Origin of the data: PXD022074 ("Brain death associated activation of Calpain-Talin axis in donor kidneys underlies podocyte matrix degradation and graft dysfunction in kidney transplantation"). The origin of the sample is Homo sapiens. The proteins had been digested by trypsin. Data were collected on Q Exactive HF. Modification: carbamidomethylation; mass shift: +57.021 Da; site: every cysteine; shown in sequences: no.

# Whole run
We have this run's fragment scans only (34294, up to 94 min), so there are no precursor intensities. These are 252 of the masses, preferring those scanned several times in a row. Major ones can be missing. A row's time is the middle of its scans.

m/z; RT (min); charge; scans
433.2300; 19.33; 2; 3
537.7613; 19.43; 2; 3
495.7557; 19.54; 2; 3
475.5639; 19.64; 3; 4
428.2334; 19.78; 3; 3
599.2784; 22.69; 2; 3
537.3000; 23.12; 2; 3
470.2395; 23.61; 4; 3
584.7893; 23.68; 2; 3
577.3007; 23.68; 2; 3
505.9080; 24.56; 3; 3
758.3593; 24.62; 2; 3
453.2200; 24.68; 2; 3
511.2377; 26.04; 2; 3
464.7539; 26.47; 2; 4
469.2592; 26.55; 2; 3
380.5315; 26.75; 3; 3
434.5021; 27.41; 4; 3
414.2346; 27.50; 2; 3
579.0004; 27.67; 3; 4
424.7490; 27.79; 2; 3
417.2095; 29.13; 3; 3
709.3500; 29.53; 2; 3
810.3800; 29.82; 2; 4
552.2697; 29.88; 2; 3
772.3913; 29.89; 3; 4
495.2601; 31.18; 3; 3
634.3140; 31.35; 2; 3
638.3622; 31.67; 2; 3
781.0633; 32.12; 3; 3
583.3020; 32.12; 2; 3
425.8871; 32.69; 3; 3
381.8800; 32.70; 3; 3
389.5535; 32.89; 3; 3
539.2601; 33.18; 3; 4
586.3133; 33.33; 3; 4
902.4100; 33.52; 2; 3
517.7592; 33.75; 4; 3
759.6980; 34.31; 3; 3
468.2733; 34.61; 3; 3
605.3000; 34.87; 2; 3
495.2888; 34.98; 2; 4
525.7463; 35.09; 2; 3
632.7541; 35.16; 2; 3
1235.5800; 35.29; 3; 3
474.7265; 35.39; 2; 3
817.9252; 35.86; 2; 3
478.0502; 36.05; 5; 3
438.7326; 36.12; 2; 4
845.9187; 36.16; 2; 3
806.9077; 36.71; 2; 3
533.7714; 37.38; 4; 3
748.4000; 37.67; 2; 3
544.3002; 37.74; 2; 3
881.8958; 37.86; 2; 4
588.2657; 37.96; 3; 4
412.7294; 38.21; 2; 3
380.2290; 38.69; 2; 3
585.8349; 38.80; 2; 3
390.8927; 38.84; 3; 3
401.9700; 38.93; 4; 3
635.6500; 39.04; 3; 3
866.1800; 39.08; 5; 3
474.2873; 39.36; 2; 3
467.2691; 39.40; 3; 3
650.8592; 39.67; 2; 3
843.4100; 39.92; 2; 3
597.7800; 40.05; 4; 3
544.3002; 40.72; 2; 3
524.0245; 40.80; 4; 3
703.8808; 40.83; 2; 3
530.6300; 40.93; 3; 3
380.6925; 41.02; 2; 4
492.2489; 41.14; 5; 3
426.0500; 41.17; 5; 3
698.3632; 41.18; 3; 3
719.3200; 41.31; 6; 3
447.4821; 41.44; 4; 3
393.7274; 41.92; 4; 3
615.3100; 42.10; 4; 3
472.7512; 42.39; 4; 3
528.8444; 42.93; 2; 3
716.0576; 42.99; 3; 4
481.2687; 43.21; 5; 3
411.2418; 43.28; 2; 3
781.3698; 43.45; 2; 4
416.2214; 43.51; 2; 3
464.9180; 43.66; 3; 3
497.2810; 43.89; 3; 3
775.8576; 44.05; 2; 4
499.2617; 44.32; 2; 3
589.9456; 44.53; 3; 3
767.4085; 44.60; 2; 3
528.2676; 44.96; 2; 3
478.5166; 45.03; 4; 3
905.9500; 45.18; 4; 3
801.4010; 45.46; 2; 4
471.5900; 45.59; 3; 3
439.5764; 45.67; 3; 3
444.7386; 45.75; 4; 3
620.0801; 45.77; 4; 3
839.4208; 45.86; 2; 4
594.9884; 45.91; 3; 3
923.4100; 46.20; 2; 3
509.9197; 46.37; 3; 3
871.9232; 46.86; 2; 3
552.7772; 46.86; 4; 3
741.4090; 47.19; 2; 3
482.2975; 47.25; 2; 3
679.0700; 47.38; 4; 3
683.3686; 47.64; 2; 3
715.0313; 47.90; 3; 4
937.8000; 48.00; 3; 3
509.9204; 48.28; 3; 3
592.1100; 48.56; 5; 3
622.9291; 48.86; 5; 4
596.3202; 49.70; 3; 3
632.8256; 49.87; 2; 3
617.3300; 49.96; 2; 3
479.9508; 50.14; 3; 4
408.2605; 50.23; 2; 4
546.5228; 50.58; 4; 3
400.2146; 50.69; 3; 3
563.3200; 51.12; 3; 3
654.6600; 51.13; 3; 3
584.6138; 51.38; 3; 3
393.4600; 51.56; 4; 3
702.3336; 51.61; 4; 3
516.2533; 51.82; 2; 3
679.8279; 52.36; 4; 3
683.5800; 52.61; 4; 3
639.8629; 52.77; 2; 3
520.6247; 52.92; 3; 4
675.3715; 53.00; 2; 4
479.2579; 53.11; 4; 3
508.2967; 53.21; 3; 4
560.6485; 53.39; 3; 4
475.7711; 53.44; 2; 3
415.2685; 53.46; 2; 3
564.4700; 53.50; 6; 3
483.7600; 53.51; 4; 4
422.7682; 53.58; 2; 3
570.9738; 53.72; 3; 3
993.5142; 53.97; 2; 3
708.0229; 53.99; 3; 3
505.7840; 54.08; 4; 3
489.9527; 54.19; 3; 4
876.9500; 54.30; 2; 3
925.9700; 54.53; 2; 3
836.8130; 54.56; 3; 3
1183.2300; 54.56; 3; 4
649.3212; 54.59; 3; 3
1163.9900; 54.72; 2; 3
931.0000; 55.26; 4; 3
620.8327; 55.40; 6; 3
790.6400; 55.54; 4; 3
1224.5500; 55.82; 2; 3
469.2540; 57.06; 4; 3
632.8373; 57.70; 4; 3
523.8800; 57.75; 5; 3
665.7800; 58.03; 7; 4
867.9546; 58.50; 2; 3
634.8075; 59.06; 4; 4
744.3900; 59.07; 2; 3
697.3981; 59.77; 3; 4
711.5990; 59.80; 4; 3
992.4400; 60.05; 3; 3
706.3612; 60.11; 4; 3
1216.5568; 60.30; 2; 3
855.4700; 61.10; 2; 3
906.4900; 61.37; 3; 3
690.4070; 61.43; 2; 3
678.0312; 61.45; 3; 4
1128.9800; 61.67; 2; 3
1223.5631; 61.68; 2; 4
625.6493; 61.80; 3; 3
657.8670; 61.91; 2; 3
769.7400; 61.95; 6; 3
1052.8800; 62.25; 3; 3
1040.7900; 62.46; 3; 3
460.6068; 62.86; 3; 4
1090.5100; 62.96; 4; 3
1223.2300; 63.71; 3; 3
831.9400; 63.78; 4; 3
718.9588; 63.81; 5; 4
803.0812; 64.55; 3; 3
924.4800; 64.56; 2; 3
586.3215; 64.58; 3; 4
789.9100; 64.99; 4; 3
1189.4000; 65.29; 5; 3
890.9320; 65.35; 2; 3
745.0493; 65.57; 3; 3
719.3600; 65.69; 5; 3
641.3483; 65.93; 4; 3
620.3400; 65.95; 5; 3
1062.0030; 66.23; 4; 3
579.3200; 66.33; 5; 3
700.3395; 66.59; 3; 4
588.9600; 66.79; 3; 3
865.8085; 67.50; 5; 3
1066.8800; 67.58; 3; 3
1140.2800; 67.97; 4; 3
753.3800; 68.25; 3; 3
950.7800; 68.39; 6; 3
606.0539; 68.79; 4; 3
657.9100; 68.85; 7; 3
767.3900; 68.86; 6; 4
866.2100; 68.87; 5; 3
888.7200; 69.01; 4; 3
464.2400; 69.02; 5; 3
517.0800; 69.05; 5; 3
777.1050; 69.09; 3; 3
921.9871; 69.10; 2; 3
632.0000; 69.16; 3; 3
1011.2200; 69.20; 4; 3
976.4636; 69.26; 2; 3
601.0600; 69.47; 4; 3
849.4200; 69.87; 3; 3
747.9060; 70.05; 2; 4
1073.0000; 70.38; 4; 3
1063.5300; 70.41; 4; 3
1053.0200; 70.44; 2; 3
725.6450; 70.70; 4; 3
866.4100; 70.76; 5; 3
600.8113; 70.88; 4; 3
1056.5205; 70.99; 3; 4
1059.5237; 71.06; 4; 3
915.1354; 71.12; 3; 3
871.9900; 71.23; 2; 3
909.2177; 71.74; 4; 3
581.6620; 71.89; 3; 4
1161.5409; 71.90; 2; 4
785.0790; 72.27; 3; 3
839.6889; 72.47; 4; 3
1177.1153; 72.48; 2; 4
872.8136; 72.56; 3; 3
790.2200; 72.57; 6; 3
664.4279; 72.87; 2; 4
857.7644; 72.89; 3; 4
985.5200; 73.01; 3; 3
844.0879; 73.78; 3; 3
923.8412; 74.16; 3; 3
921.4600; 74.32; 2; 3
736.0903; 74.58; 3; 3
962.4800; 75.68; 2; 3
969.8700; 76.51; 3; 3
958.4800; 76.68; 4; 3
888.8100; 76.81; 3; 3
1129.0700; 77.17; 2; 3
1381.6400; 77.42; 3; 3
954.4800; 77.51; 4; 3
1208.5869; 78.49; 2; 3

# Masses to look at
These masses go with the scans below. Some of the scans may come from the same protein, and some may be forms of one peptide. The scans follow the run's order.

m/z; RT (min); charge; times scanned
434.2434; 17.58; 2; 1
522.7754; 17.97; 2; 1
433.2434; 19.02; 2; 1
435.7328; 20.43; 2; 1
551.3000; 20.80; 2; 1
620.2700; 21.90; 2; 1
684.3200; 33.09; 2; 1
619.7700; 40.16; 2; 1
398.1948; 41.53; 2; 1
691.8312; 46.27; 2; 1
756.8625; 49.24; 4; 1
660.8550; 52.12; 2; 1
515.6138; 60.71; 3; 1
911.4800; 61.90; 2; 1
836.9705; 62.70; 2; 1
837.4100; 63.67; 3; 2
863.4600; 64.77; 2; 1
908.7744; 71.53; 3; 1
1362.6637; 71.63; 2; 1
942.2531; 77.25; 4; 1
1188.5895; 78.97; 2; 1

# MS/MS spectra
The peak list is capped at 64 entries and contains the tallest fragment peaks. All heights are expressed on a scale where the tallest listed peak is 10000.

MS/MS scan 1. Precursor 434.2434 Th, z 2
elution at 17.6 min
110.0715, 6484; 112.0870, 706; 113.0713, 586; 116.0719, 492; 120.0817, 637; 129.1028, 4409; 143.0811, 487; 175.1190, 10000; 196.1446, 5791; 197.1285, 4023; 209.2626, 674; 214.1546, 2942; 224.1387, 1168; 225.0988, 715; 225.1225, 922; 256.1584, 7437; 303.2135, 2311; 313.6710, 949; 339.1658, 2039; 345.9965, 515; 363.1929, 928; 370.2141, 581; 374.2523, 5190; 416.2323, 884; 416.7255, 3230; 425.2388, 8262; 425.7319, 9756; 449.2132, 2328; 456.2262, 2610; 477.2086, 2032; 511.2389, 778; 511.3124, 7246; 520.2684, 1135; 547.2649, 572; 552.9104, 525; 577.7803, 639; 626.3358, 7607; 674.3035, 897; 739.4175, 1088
Interpreted peaks:
immonium H: 110.07
immonium R-NH3: 112.09
y1: 175.12
a2: 214.15
b2-H2O: 224.14
b2-NH3: 225.12
y4^2: 256.16
y2: 303.21
y5^2: 313.67
b3-H2O: 339.17
y6^2: 370.21
y3: 374.25
parent-H2O^2: 425.24
parent-NH3^2: 425.73
b4-NH3: 477.21
y4: 511.31
b5-H2O: 547.26
y5: 626.34
y6: 739.42
Suggested sequence: QLDHAKR
Reliability: 99%
Protein: Vacuolar protein sorting-associated protein 53 homolog (VPS53, Q5VIR6)

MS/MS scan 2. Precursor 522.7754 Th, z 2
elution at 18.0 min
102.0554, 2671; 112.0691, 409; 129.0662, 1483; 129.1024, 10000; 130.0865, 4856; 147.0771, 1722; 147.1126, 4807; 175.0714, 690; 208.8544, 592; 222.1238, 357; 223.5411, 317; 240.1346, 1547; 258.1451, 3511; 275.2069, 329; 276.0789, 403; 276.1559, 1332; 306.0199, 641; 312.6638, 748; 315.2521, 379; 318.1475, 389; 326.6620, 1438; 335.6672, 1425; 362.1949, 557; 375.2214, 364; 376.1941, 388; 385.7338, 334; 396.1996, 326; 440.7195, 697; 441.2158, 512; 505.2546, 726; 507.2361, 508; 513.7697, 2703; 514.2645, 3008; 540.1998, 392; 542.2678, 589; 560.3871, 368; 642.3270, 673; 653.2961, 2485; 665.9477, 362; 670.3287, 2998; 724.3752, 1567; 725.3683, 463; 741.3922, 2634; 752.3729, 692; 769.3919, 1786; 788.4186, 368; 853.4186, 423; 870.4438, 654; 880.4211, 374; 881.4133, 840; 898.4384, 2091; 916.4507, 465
Interpreted peaks:
immonium E: 102.06
y1-H2O: 129.10
y1-NH3: 130.09
y1: 147.11
y2-H2O: 258.15
y2: 276.16
b5-H2O^2: 326.66
b5^2: 335.67
y3: 375.22
b6-H2O^2: 376.19
b3-NH3: 396.20
b7-H2O^2: 440.72
b7-NH3^2: 441.22
parent-H2O^2: 513.77
parent-NH3^2: 514.26
b4: 542.27
a5: 642.33
b5-NH3: 653.30
b5: 670.33
b6-NH3: 752.37
b6: 769.39
y6: 788.42
a7: 870.44
b7-H2O: 880.42
b7-NH3: 881.41
b7: 898.44
Suggested sequence: QQREQVEK
Reliability: 99%
Protein: Splicing factor, proline- and glutamine-rich (SFPQ, P23246)

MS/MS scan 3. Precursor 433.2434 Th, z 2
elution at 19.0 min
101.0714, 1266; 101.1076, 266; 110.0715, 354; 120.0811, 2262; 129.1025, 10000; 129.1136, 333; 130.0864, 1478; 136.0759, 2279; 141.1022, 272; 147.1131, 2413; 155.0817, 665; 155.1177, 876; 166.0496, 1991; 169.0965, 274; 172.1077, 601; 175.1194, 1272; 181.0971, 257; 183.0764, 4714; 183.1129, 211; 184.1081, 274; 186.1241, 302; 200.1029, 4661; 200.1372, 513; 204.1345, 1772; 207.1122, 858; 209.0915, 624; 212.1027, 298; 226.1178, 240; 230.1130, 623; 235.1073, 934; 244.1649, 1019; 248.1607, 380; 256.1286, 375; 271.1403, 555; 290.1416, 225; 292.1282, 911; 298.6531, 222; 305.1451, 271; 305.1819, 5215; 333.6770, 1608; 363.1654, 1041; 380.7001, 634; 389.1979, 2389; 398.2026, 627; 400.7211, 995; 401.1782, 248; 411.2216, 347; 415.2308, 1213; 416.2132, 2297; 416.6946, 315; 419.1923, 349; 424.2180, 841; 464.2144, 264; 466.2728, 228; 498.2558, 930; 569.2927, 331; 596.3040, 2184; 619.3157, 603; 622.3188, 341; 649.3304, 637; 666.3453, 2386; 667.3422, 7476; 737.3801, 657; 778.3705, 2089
Interpreted peaks:
a1: 101.11
y1-H2O: 129.10
y1-NH3: 130.09
immonium Y: 136.08
y1: 147.11
b2-NH3: 183.11
b2: 200.14
y2: 248.16
y6^2: 333.68
y3: 411.22
y4: 498.26
y5: 569.29
y6: 666.35
y7: 737.38
Suggested sequence: KAPASYTK
Reliability: 99%
Protein: Vacuolar protein sorting-associated protein 53 homolog (VPS53, Q5VIR6)

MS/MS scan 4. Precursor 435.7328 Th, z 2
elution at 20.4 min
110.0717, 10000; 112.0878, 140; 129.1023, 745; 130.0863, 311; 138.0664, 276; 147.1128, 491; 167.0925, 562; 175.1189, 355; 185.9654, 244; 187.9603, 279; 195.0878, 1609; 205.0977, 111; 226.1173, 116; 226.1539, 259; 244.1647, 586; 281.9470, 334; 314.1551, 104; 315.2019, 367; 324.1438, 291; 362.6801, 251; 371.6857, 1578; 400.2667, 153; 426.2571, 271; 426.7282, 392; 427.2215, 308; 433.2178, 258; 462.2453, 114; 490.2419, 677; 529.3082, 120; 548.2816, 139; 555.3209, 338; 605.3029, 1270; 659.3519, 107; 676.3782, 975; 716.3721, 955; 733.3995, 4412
Interpreted peaks:
immonium H: 110.07
immonium R-NH3: 112.09
y1-H2O: 129.10
y1-NH3: 130.09
y1: 147.11
a2: 167.09
b2: 195.09
internal GF: 205.10
y2-H2O: 226.15
y2: 244.16
b5^2: 314.16
b3-H2O: 324.14
b6^2: 362.68
y3: 400.27
parent-H2O^2: 426.73
parent-NH3^2: 427.22
internal FER: 433.22
internal GFER: 490.24
y4: 529.31
y5-NH3: 659.35
y5: 676.38
y6-NH3: 716.37
y6: 733.40
Suggested sequence: HGFERPK
Reliability: 99%
Protein: Pyruvate dehydrogenase phosphatase regulatory subunit, mitochondrial (PDPR, Q8NCN5)

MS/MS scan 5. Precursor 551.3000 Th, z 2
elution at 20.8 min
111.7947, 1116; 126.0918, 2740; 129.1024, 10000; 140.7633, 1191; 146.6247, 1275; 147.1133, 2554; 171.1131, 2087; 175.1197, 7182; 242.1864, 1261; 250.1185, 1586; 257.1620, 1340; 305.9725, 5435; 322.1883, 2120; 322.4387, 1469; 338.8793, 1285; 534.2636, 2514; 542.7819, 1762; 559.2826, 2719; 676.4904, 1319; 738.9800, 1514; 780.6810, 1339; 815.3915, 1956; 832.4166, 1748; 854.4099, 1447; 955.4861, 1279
Interpreted peaks: no assignments
Suggested sequence: not identified

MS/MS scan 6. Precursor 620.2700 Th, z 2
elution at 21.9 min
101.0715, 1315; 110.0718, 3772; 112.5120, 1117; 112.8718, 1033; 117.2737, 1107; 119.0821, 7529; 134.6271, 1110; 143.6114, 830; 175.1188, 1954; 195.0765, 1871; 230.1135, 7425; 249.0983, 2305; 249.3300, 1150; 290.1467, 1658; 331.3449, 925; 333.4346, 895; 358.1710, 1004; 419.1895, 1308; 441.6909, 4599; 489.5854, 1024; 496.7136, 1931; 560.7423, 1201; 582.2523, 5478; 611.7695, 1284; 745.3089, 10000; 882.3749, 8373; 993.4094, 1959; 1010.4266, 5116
Interpreted peaks:
immonium Q: 101.07
immonium H: 110.07
b2: 230.11
y2: 290.15
b3: 358.17
y3: 419.19
y6^2: 441.69
y7-H2O^2: 496.71
y8-H2O^2: 560.74
y4: 582.25
y5: 745.31
y6: 882.37
y7-NH3: 993.41
y7: 1010.43
Suggested sequence: TQQHYYERD
Reliability: 99%
Protein: Glycogen phosphorylase, brain form (PYGB, P11216)

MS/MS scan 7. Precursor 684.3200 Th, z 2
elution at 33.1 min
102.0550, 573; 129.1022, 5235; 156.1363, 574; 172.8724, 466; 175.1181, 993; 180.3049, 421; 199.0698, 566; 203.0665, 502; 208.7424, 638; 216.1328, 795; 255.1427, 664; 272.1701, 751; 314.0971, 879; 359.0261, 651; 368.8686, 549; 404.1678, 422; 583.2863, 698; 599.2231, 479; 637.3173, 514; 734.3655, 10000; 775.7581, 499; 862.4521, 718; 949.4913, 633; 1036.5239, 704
Interpreted peaks:
immonium E: 102.06
y1: 175.12
b2: 203.07
internal SK: 216.13
y2-NH3: 255.14
y2: 272.17
b3-H2O: 314.10
y10^2: 583.29
y5: 637.32
y6: 734.37
y7: 862.45
y8: 949.49
y9: 1036.52
Suggested sequence: DSESSKPSFMPR
Reliability: 99%
Protein: E3 ubiquitin-protein ligase HECTD3 (HECTD3, Q5T447)

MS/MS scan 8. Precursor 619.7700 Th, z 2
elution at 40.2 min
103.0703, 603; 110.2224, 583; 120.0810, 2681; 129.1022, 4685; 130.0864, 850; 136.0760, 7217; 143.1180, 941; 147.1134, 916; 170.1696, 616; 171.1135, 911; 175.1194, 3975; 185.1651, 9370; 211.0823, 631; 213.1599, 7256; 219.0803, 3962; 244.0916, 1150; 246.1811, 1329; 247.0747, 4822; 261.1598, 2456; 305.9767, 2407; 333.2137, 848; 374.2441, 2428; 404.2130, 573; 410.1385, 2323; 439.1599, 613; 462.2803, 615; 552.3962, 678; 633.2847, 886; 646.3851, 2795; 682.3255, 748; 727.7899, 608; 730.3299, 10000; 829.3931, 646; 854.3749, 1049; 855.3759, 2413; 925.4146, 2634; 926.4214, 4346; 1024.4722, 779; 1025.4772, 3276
Interpreted peaks:
immonium Y: 136.08
y1: 175.12
a2: 219.08
b2: 247.07
b3: 410.14
y6: 730.33
y7: 829.39
Suggested sequence: DMYVPNPSCR
Reliability: 99%
Protein: E3 ubiquitin-protein ligase HECTD3 (HECTD3, Q5T447)

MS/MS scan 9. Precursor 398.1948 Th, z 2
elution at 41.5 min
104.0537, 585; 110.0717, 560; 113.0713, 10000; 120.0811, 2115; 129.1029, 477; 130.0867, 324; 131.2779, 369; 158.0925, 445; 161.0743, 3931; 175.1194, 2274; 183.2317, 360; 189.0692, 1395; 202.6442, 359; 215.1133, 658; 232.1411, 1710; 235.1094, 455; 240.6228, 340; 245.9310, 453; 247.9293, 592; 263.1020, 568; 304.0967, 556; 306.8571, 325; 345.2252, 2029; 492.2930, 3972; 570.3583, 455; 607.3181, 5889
Interpreted peaks:
immonium M: 104.05
immonium F: 120.08
y1-NH3: 158.09
a2: 161.07
y1: 175.12
b2: 189.07
y2-NH3: 215.11
y2: 232.14
internal DF-CO: 235.11
internal DF: 263.10
b3: 304.10
y3: 345.23
y4: 492.29
y5: 607.32
Suggested sequence: GMDFIGR
Reliability: 99%
Protein: Pyruvate dehydrogenase phosphatase regulatory subunit, mitochondrial (PDPR, Q8NCN5)

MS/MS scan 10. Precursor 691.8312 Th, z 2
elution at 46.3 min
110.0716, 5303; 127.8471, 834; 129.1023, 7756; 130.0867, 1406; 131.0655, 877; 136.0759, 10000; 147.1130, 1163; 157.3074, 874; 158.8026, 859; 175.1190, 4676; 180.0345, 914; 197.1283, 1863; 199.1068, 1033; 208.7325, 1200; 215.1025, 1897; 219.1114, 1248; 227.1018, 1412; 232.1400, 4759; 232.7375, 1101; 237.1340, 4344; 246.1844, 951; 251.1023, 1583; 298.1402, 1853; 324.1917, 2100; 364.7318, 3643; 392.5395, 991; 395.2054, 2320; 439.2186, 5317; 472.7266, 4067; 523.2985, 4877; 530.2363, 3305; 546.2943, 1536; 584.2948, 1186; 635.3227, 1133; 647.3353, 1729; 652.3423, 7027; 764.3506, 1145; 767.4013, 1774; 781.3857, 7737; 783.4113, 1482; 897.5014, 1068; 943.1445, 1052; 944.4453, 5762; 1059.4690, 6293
Interpreted peaks:
immonium Y: 136.08
y1: 175.12
a2: 197.13
internal VD: 215.10
y2: 232.14
b3: 324.19
y3: 395.21
b4: 439.22
y7^2: 472.73
y4: 523.30
y8^2: 530.24
y5: 652.34
y6-NH3: 764.35
y6: 781.39
y7: 944.45
y8: 1059.47
Suggested sequence: [Gln->pyro-Glu]-QLVDYEEKYGR
Reliability: 99%
Protein: Vacuolar protein sorting-associated protein 53 homolog (VPS53, Q5VIR6)

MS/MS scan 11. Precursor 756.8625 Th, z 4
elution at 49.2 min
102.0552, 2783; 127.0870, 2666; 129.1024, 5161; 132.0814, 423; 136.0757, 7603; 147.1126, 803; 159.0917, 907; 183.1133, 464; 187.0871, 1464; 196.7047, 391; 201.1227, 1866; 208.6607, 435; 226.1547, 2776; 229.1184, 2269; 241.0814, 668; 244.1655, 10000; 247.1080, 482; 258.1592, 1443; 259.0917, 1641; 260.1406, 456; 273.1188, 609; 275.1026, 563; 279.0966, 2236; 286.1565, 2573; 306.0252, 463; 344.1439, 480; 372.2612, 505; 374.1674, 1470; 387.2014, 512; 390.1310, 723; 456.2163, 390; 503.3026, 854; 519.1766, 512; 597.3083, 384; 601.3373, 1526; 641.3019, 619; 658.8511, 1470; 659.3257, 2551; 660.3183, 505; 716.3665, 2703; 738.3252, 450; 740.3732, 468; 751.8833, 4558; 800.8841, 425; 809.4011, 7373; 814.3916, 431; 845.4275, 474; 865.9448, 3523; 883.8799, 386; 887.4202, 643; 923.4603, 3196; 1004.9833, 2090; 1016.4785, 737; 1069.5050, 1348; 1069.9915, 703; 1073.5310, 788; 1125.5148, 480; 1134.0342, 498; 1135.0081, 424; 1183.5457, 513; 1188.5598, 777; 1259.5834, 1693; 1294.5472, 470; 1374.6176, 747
Interpreted peaks:
immonium E: 102.06
y1-H2O: 129.10
immonium Y: 136.08
y1: 147.11
immonium W: 159.09
internal VE-CO: 201.12
y2-H2O: 226.15
internal VE: 229.12
internal EE-H2O: 241.08
y2: 244.17
a2: 258.16
internal EE: 259.09
internal MK: 260.14
internal SGQ: 273.12
internal YD: 279.10
b2: 286.16
internal DLD: 344.14
y3: 372.26
internal TSGQ: 374.17
b3: 387.20
b4-H2O: 456.22
y4: 503.30
y10^2: 601.34
b6-H2O: 641.30
y11^2: 658.85
b6: 659.33
y12^2: 716.37
b7-H2O: 740.37
y13^2: 751.88
y14-NH3^2: 800.88
y14^2: 809.40
y15^2: 865.94
b8: 887.42
y16^2: 923.46
y17^2: 1004.98
b9: 1016.48
y18^2: 1069.51
y19-NH3^2: 1125.51
y19^2: 1134.03
y20^2: 1183.55
b11: 1294.55
Suggested sequence: VWTSGQVEEYDLDADDINSRVEMKPK
Reliability: 99%
Protein: Aquaporin-1 (AQP1, P29972)

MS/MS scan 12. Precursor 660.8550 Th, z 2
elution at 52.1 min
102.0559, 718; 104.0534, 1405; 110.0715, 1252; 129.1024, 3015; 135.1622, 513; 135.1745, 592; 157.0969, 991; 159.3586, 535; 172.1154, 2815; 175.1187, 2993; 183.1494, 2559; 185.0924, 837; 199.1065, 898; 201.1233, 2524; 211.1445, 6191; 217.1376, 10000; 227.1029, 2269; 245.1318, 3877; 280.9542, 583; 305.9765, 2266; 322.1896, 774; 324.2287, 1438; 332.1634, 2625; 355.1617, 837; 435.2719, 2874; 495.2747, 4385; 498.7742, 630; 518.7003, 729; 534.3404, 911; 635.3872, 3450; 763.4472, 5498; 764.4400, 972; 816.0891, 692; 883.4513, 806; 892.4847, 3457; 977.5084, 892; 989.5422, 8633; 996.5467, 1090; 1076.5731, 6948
Interpreted peaks:
immonium E: 102.06
immonium M: 104.05
internal SP-CO: 157.10
y1: 175.12
internal SP: 185.09
internal PE-CO: 199.11
internal LS: 201.12
a2: 217.14
internal PE: 227.10
b2: 245.13
y2: 322.19
b3: 332.16
internal PEQ: 355.16
y3: 435.27
y8^2: 495.27
y4: 534.34
y5: 635.39
y6: 763.45
y7: 892.48
y8: 989.54
y9: 1076.57
Suggested sequence: MLSPEQTVIFR
Reliability: 99%
Protein: von Willebrand factor A domain-containing protein 5A (VWA5A, O00534)

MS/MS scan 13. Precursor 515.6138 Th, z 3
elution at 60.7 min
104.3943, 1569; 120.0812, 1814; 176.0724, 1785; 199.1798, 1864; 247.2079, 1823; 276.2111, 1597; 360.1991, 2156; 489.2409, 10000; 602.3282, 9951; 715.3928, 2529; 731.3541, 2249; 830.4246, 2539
Interpreted peaks:
y3: 360.20
y4: 489.24
y5: 602.33
b6: 731.35
b7: 830.42
Suggested sequence: MGWKDIVLLEQGR
Reliability: 90%
Protein: Pyruvate dehydrogenase phosphatase regulatory subunit, mitochondrial (PDPR, Q8NCN5)

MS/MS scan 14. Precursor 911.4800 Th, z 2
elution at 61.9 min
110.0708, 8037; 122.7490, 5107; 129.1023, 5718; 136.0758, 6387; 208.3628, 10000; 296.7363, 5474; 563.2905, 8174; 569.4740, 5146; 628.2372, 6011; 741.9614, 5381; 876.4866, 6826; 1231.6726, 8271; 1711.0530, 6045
Interpreted peaks:
y5: 563.29
y8: 876.49
y11: 1231.67
Suggested sequence: SLFENQNITVIPSGFR
Reliability: 60%
Other possibilities: none of these [40%]
Protein: Lethal(3)malignant brain tumor-like protein 3 (L3MBTL3, Q96JM7), if the peptide is right

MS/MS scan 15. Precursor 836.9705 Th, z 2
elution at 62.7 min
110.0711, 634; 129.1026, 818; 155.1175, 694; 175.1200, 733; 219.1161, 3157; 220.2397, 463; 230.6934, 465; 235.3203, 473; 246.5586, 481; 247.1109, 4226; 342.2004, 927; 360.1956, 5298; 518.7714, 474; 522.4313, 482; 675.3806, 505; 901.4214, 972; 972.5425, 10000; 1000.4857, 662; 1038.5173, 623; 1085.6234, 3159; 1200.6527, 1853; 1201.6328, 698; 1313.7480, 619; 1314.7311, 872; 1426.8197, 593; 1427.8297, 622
Interpreted peaks:
y1: 175.12
a2: 219.12
b2: 247.11
internal LLD: 342.20
b3: 360.20
y6: 675.38
y9: 972.54
y10: 1085.62
y11: 1200.65
y12: 1313.75
y13: 1426.82
y13 13C: 1427.83
Suggested sequence: M[Oxidation]VLLDLPSISSQVVR
Reliability: 99%
Protein: Vacuolar protein sorting-associated protein 53 homolog (VPS53, Q5VIR6)

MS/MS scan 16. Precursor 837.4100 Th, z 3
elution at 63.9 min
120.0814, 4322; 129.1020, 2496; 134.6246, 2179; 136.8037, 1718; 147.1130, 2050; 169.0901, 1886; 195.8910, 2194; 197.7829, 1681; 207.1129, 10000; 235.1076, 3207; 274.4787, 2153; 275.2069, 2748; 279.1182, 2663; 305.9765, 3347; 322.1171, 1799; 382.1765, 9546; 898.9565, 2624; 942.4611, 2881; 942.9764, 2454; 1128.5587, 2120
Interpreted peaks:
immonium F: 120.08
y1-H2O: 129.10
y1: 147.11
a2: 207.11
b2: 235.11
y2: 275.21
internal FM: 279.12
b3: 382.18
y14^2: 898.96
y15^2: 942.46
y8: 1128.56
Suggested sequence: SFFMISPTDQQVHCWAWLKK as its M+1 isotope
Reliability: 90%
Protein: Pyruvate dehydrogenase phosphatase regulatory subunit, mitochondrial (PDPR, Q8NCN5)

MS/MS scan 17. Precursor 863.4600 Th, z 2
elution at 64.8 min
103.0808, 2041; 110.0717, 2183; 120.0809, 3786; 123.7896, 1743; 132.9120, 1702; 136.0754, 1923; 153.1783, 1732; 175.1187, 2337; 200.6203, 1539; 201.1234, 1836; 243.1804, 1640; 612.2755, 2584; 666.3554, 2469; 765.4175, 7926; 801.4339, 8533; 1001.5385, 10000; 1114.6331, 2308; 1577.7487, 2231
Interpreted peaks:
immonium H: 110.07
immonium Y: 136.08
y1: 175.12
internal VT: 201.12
b5: 612.28
y5: 666.36
y6: 765.42
y8: 1001.54
y9: 1114.63
Suggested sequence: [Gln->pyro-Glu]-QLLNCLHVVTLYNR
Reliability: 90%
Protein: Glycogen phosphorylase, brain form (PYGB, P11216)

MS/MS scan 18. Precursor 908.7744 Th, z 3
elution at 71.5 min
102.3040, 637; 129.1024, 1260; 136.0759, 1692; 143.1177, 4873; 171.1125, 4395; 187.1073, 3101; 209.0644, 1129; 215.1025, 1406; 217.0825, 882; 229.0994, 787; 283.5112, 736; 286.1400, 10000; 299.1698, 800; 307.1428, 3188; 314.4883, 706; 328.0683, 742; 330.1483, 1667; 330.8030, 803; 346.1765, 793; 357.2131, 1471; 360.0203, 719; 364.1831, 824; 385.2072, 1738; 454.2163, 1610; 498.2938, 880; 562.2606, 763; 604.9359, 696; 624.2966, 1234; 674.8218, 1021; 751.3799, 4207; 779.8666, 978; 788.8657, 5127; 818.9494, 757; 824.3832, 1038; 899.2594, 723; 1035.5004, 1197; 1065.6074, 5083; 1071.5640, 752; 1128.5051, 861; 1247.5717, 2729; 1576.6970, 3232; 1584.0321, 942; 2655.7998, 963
Interpreted peaks:
y1-H2O: 129.10
immonium Y: 136.08
a2: 143.12
b2: 171.11
internal VD-CO: 187.11
internal VD: 215.10
internal SE: 217.08
internal PM: 229.10
b3: 286.14
y2: 307.14
internal PMT: 330.15
internal LSY-H2O: 346.18
a4: 357.21
internal LSY: 364.18
b4: 385.21
y3: 454.22
b5: 498.29
y10^2: 624.30
y11^2: 674.82
y6: 751.38
y13-H2O^2: 779.87
y13^2: 788.87
y14^2: 824.38
y8: 1035.50
y10: 1247.57
Suggested sequence: AVDVLSELSYAPMTPDHFPSLFCK
Reliability: 99%
Protein: Pyruvate dehydrogenase phosphatase regulatory subunit, mitochondrial (PDPR, Q8NCN5)

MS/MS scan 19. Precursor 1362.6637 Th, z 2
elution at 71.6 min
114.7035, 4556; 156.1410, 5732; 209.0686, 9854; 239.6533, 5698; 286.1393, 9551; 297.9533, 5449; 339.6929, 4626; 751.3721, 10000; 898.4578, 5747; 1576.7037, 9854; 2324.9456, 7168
Interpreted peaks:
b3: 286.14
y6: 751.37
y7: 898.46
y13: 1576.70
Suggested sequence: AVDVLSELSYAPMTPDHFPSLFCK
Reliability: 60%
Other possibilities: none of these [40%]
Protein: Pyruvate dehydrogenase phosphatase regulatory subunit, mitochondrial (PDPR, Q8NCN5), if the peptide is right

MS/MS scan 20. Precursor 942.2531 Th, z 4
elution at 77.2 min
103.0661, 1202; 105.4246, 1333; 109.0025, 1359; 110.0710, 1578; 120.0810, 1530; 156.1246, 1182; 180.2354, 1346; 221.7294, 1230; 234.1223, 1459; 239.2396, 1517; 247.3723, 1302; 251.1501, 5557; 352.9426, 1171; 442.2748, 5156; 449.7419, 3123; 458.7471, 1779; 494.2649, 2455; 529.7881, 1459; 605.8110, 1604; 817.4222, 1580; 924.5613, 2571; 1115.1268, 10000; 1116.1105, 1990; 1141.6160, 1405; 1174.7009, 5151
Interpreted peaks:
immonium H: 110.07
immonium F: 120.08
b2: 251.15
y4: 442.27
b9-H2O^2: 449.74
b9^2: 458.75
b10^2: 494.26
b11^2: 529.79
b8: 817.42
y9: 924.56
y22^2: 1115.13
b12-H2O: 1141.62
y11: 1174.70
Suggested sequence: LHPAPEATVAATCAFPSVQAAVDSTVHILQAAVPVAR
Reliability: 90%
Protein: Probable D-lactate dehydrogenase, mitochondrial (LDHD, Q86WU2)

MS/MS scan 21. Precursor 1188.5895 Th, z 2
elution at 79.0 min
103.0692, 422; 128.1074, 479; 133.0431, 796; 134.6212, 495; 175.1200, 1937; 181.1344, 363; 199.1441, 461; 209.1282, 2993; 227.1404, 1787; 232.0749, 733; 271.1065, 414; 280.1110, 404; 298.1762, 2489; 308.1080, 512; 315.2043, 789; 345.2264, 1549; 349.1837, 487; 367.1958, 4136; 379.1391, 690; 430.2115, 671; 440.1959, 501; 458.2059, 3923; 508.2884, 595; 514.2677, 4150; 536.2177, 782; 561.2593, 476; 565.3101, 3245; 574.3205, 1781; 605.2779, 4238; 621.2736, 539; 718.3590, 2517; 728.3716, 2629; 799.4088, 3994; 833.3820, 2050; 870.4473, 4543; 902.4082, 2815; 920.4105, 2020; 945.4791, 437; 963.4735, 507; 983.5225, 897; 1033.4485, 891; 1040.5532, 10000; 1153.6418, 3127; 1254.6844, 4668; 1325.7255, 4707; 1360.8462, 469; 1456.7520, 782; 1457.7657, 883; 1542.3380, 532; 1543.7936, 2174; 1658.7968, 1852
Interpreted peaks:
a1: 128.11
immonium C(cam): 133.04
y1: 175.12
a2: 199.14
b2-H2O: 209.13
b2: 227.14
internal AC: 232.07
internal CF-CO: 280.11
b3: 298.18
internal CF: 308.11
y3: 345.23
a4: 430.21
b4-H2O: 440.20
b4: 458.21
y4: 508.29
internal CFLD: 536.22
y5: 565.31
b5: 605.28
b6: 718.36
y6: 728.37
y7: 799.41
b7: 833.38
y8: 870.45
b8-H2O: 902.41
b8: 920.41
y9: 983.52
b9-H2O: 1033.45
y10: 1040.55
y11: 1153.64
y12: 1254.68
y13: 1325.73
y14: 1456.75
y14 13C: 1457.77
y15: 1543.79
y16: 1658.80
Suggested sequence: [Acetyl]-LAACFLDSMATLGLAAYGYGIR
Reliability: 90%
Protein: Glycogen phosphorylase, brain form (PYGB, P11216) (or a close relative)

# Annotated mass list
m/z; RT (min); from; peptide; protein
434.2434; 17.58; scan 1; QLDHAKR; VPS53
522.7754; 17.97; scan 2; QQREQVEK; SFPQ
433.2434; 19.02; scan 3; KAPASYTK; VPS53
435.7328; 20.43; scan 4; HGFERPK; PDPR
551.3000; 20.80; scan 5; unlabelled; -
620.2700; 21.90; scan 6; TQQHYYERD; PYGB
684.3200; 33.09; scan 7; DSESSKPSFMPR; HECTD3
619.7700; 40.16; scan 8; DMYVPNPSCR; HECTD3
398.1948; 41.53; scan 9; GMDFIGR; PDPR
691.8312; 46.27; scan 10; [Gln->pyro-Glu]-QLVDYEEKYGR; VPS53
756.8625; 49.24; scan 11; VWTSGQVEEYDLDADDINSRVEMKPK; AQP1
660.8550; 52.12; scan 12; MLSPEQTVIFR; VWA5A
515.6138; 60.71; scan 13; MGWKDIVLLEQGR; PDPR
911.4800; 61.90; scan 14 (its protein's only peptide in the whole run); SLFENQNITVIPSGFR (uncertain); L3MBTL3, if the peptide is right (rests on one peptide)
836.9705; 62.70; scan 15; M[Oxidation]VLLDLPSISSQVVR; VPS53
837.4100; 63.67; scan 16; SFFMISPTDQQVHCWAWLKK as its M+1 isotope; PDPR
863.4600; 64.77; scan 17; [Gln->pyro-Glu]-QLLNCLHVVTLYNR; PYGB
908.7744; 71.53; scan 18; AVDVLSELSYAPMTPDHFPSLFCK; PDPR
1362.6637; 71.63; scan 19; AVDVLSELSYAPMTPDHFPSLFCK (uncertain); PDPR, if the peptide is right
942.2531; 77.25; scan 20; LHPAPEATVAATCAFPSVQAAVDSTVHILQAAVPVAR; LDHD
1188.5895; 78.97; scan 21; [Acetyl]-LAACFLDSMATLGLAAYGYGIR; PYGB (or a close relative)

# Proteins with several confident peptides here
- Scans 1, 3, 10 and 15: 4 peptides of Vacuolar protein sorting-associated protein 53 homolog (VPS53, Q5VIR6). These scans cover residues 134-140, 294-304 and 705-727 of its 832 residues.
- Scans 4, 9, 13, 16 and 18: 5 peptides of Pyruvate dehydrogenase phosphatase regulatory subunit, mitochondrial (PDPR, Q8NCN5). These scans cover residues 64-76, 477-483, 585-604, 631-654 and 746-752 of its 879 residues. Scan 19 may belong here too.
- Scans 6, 17 and 21: 3 peptides of Glycogen phosphorylase, brain form (PYGB, P11216). These scans cover residues 71-79, 140-161 and 577-590 of its 843 residues. 1 of the peptides could also come from a close relative.
- Scans 7 and 8: 2 peptides of E3 ubiquitin-protein ligase HECTD3 (HECTD3, Q5T447). These scans cover residues 462-473 and 584-593 of its 861 residues.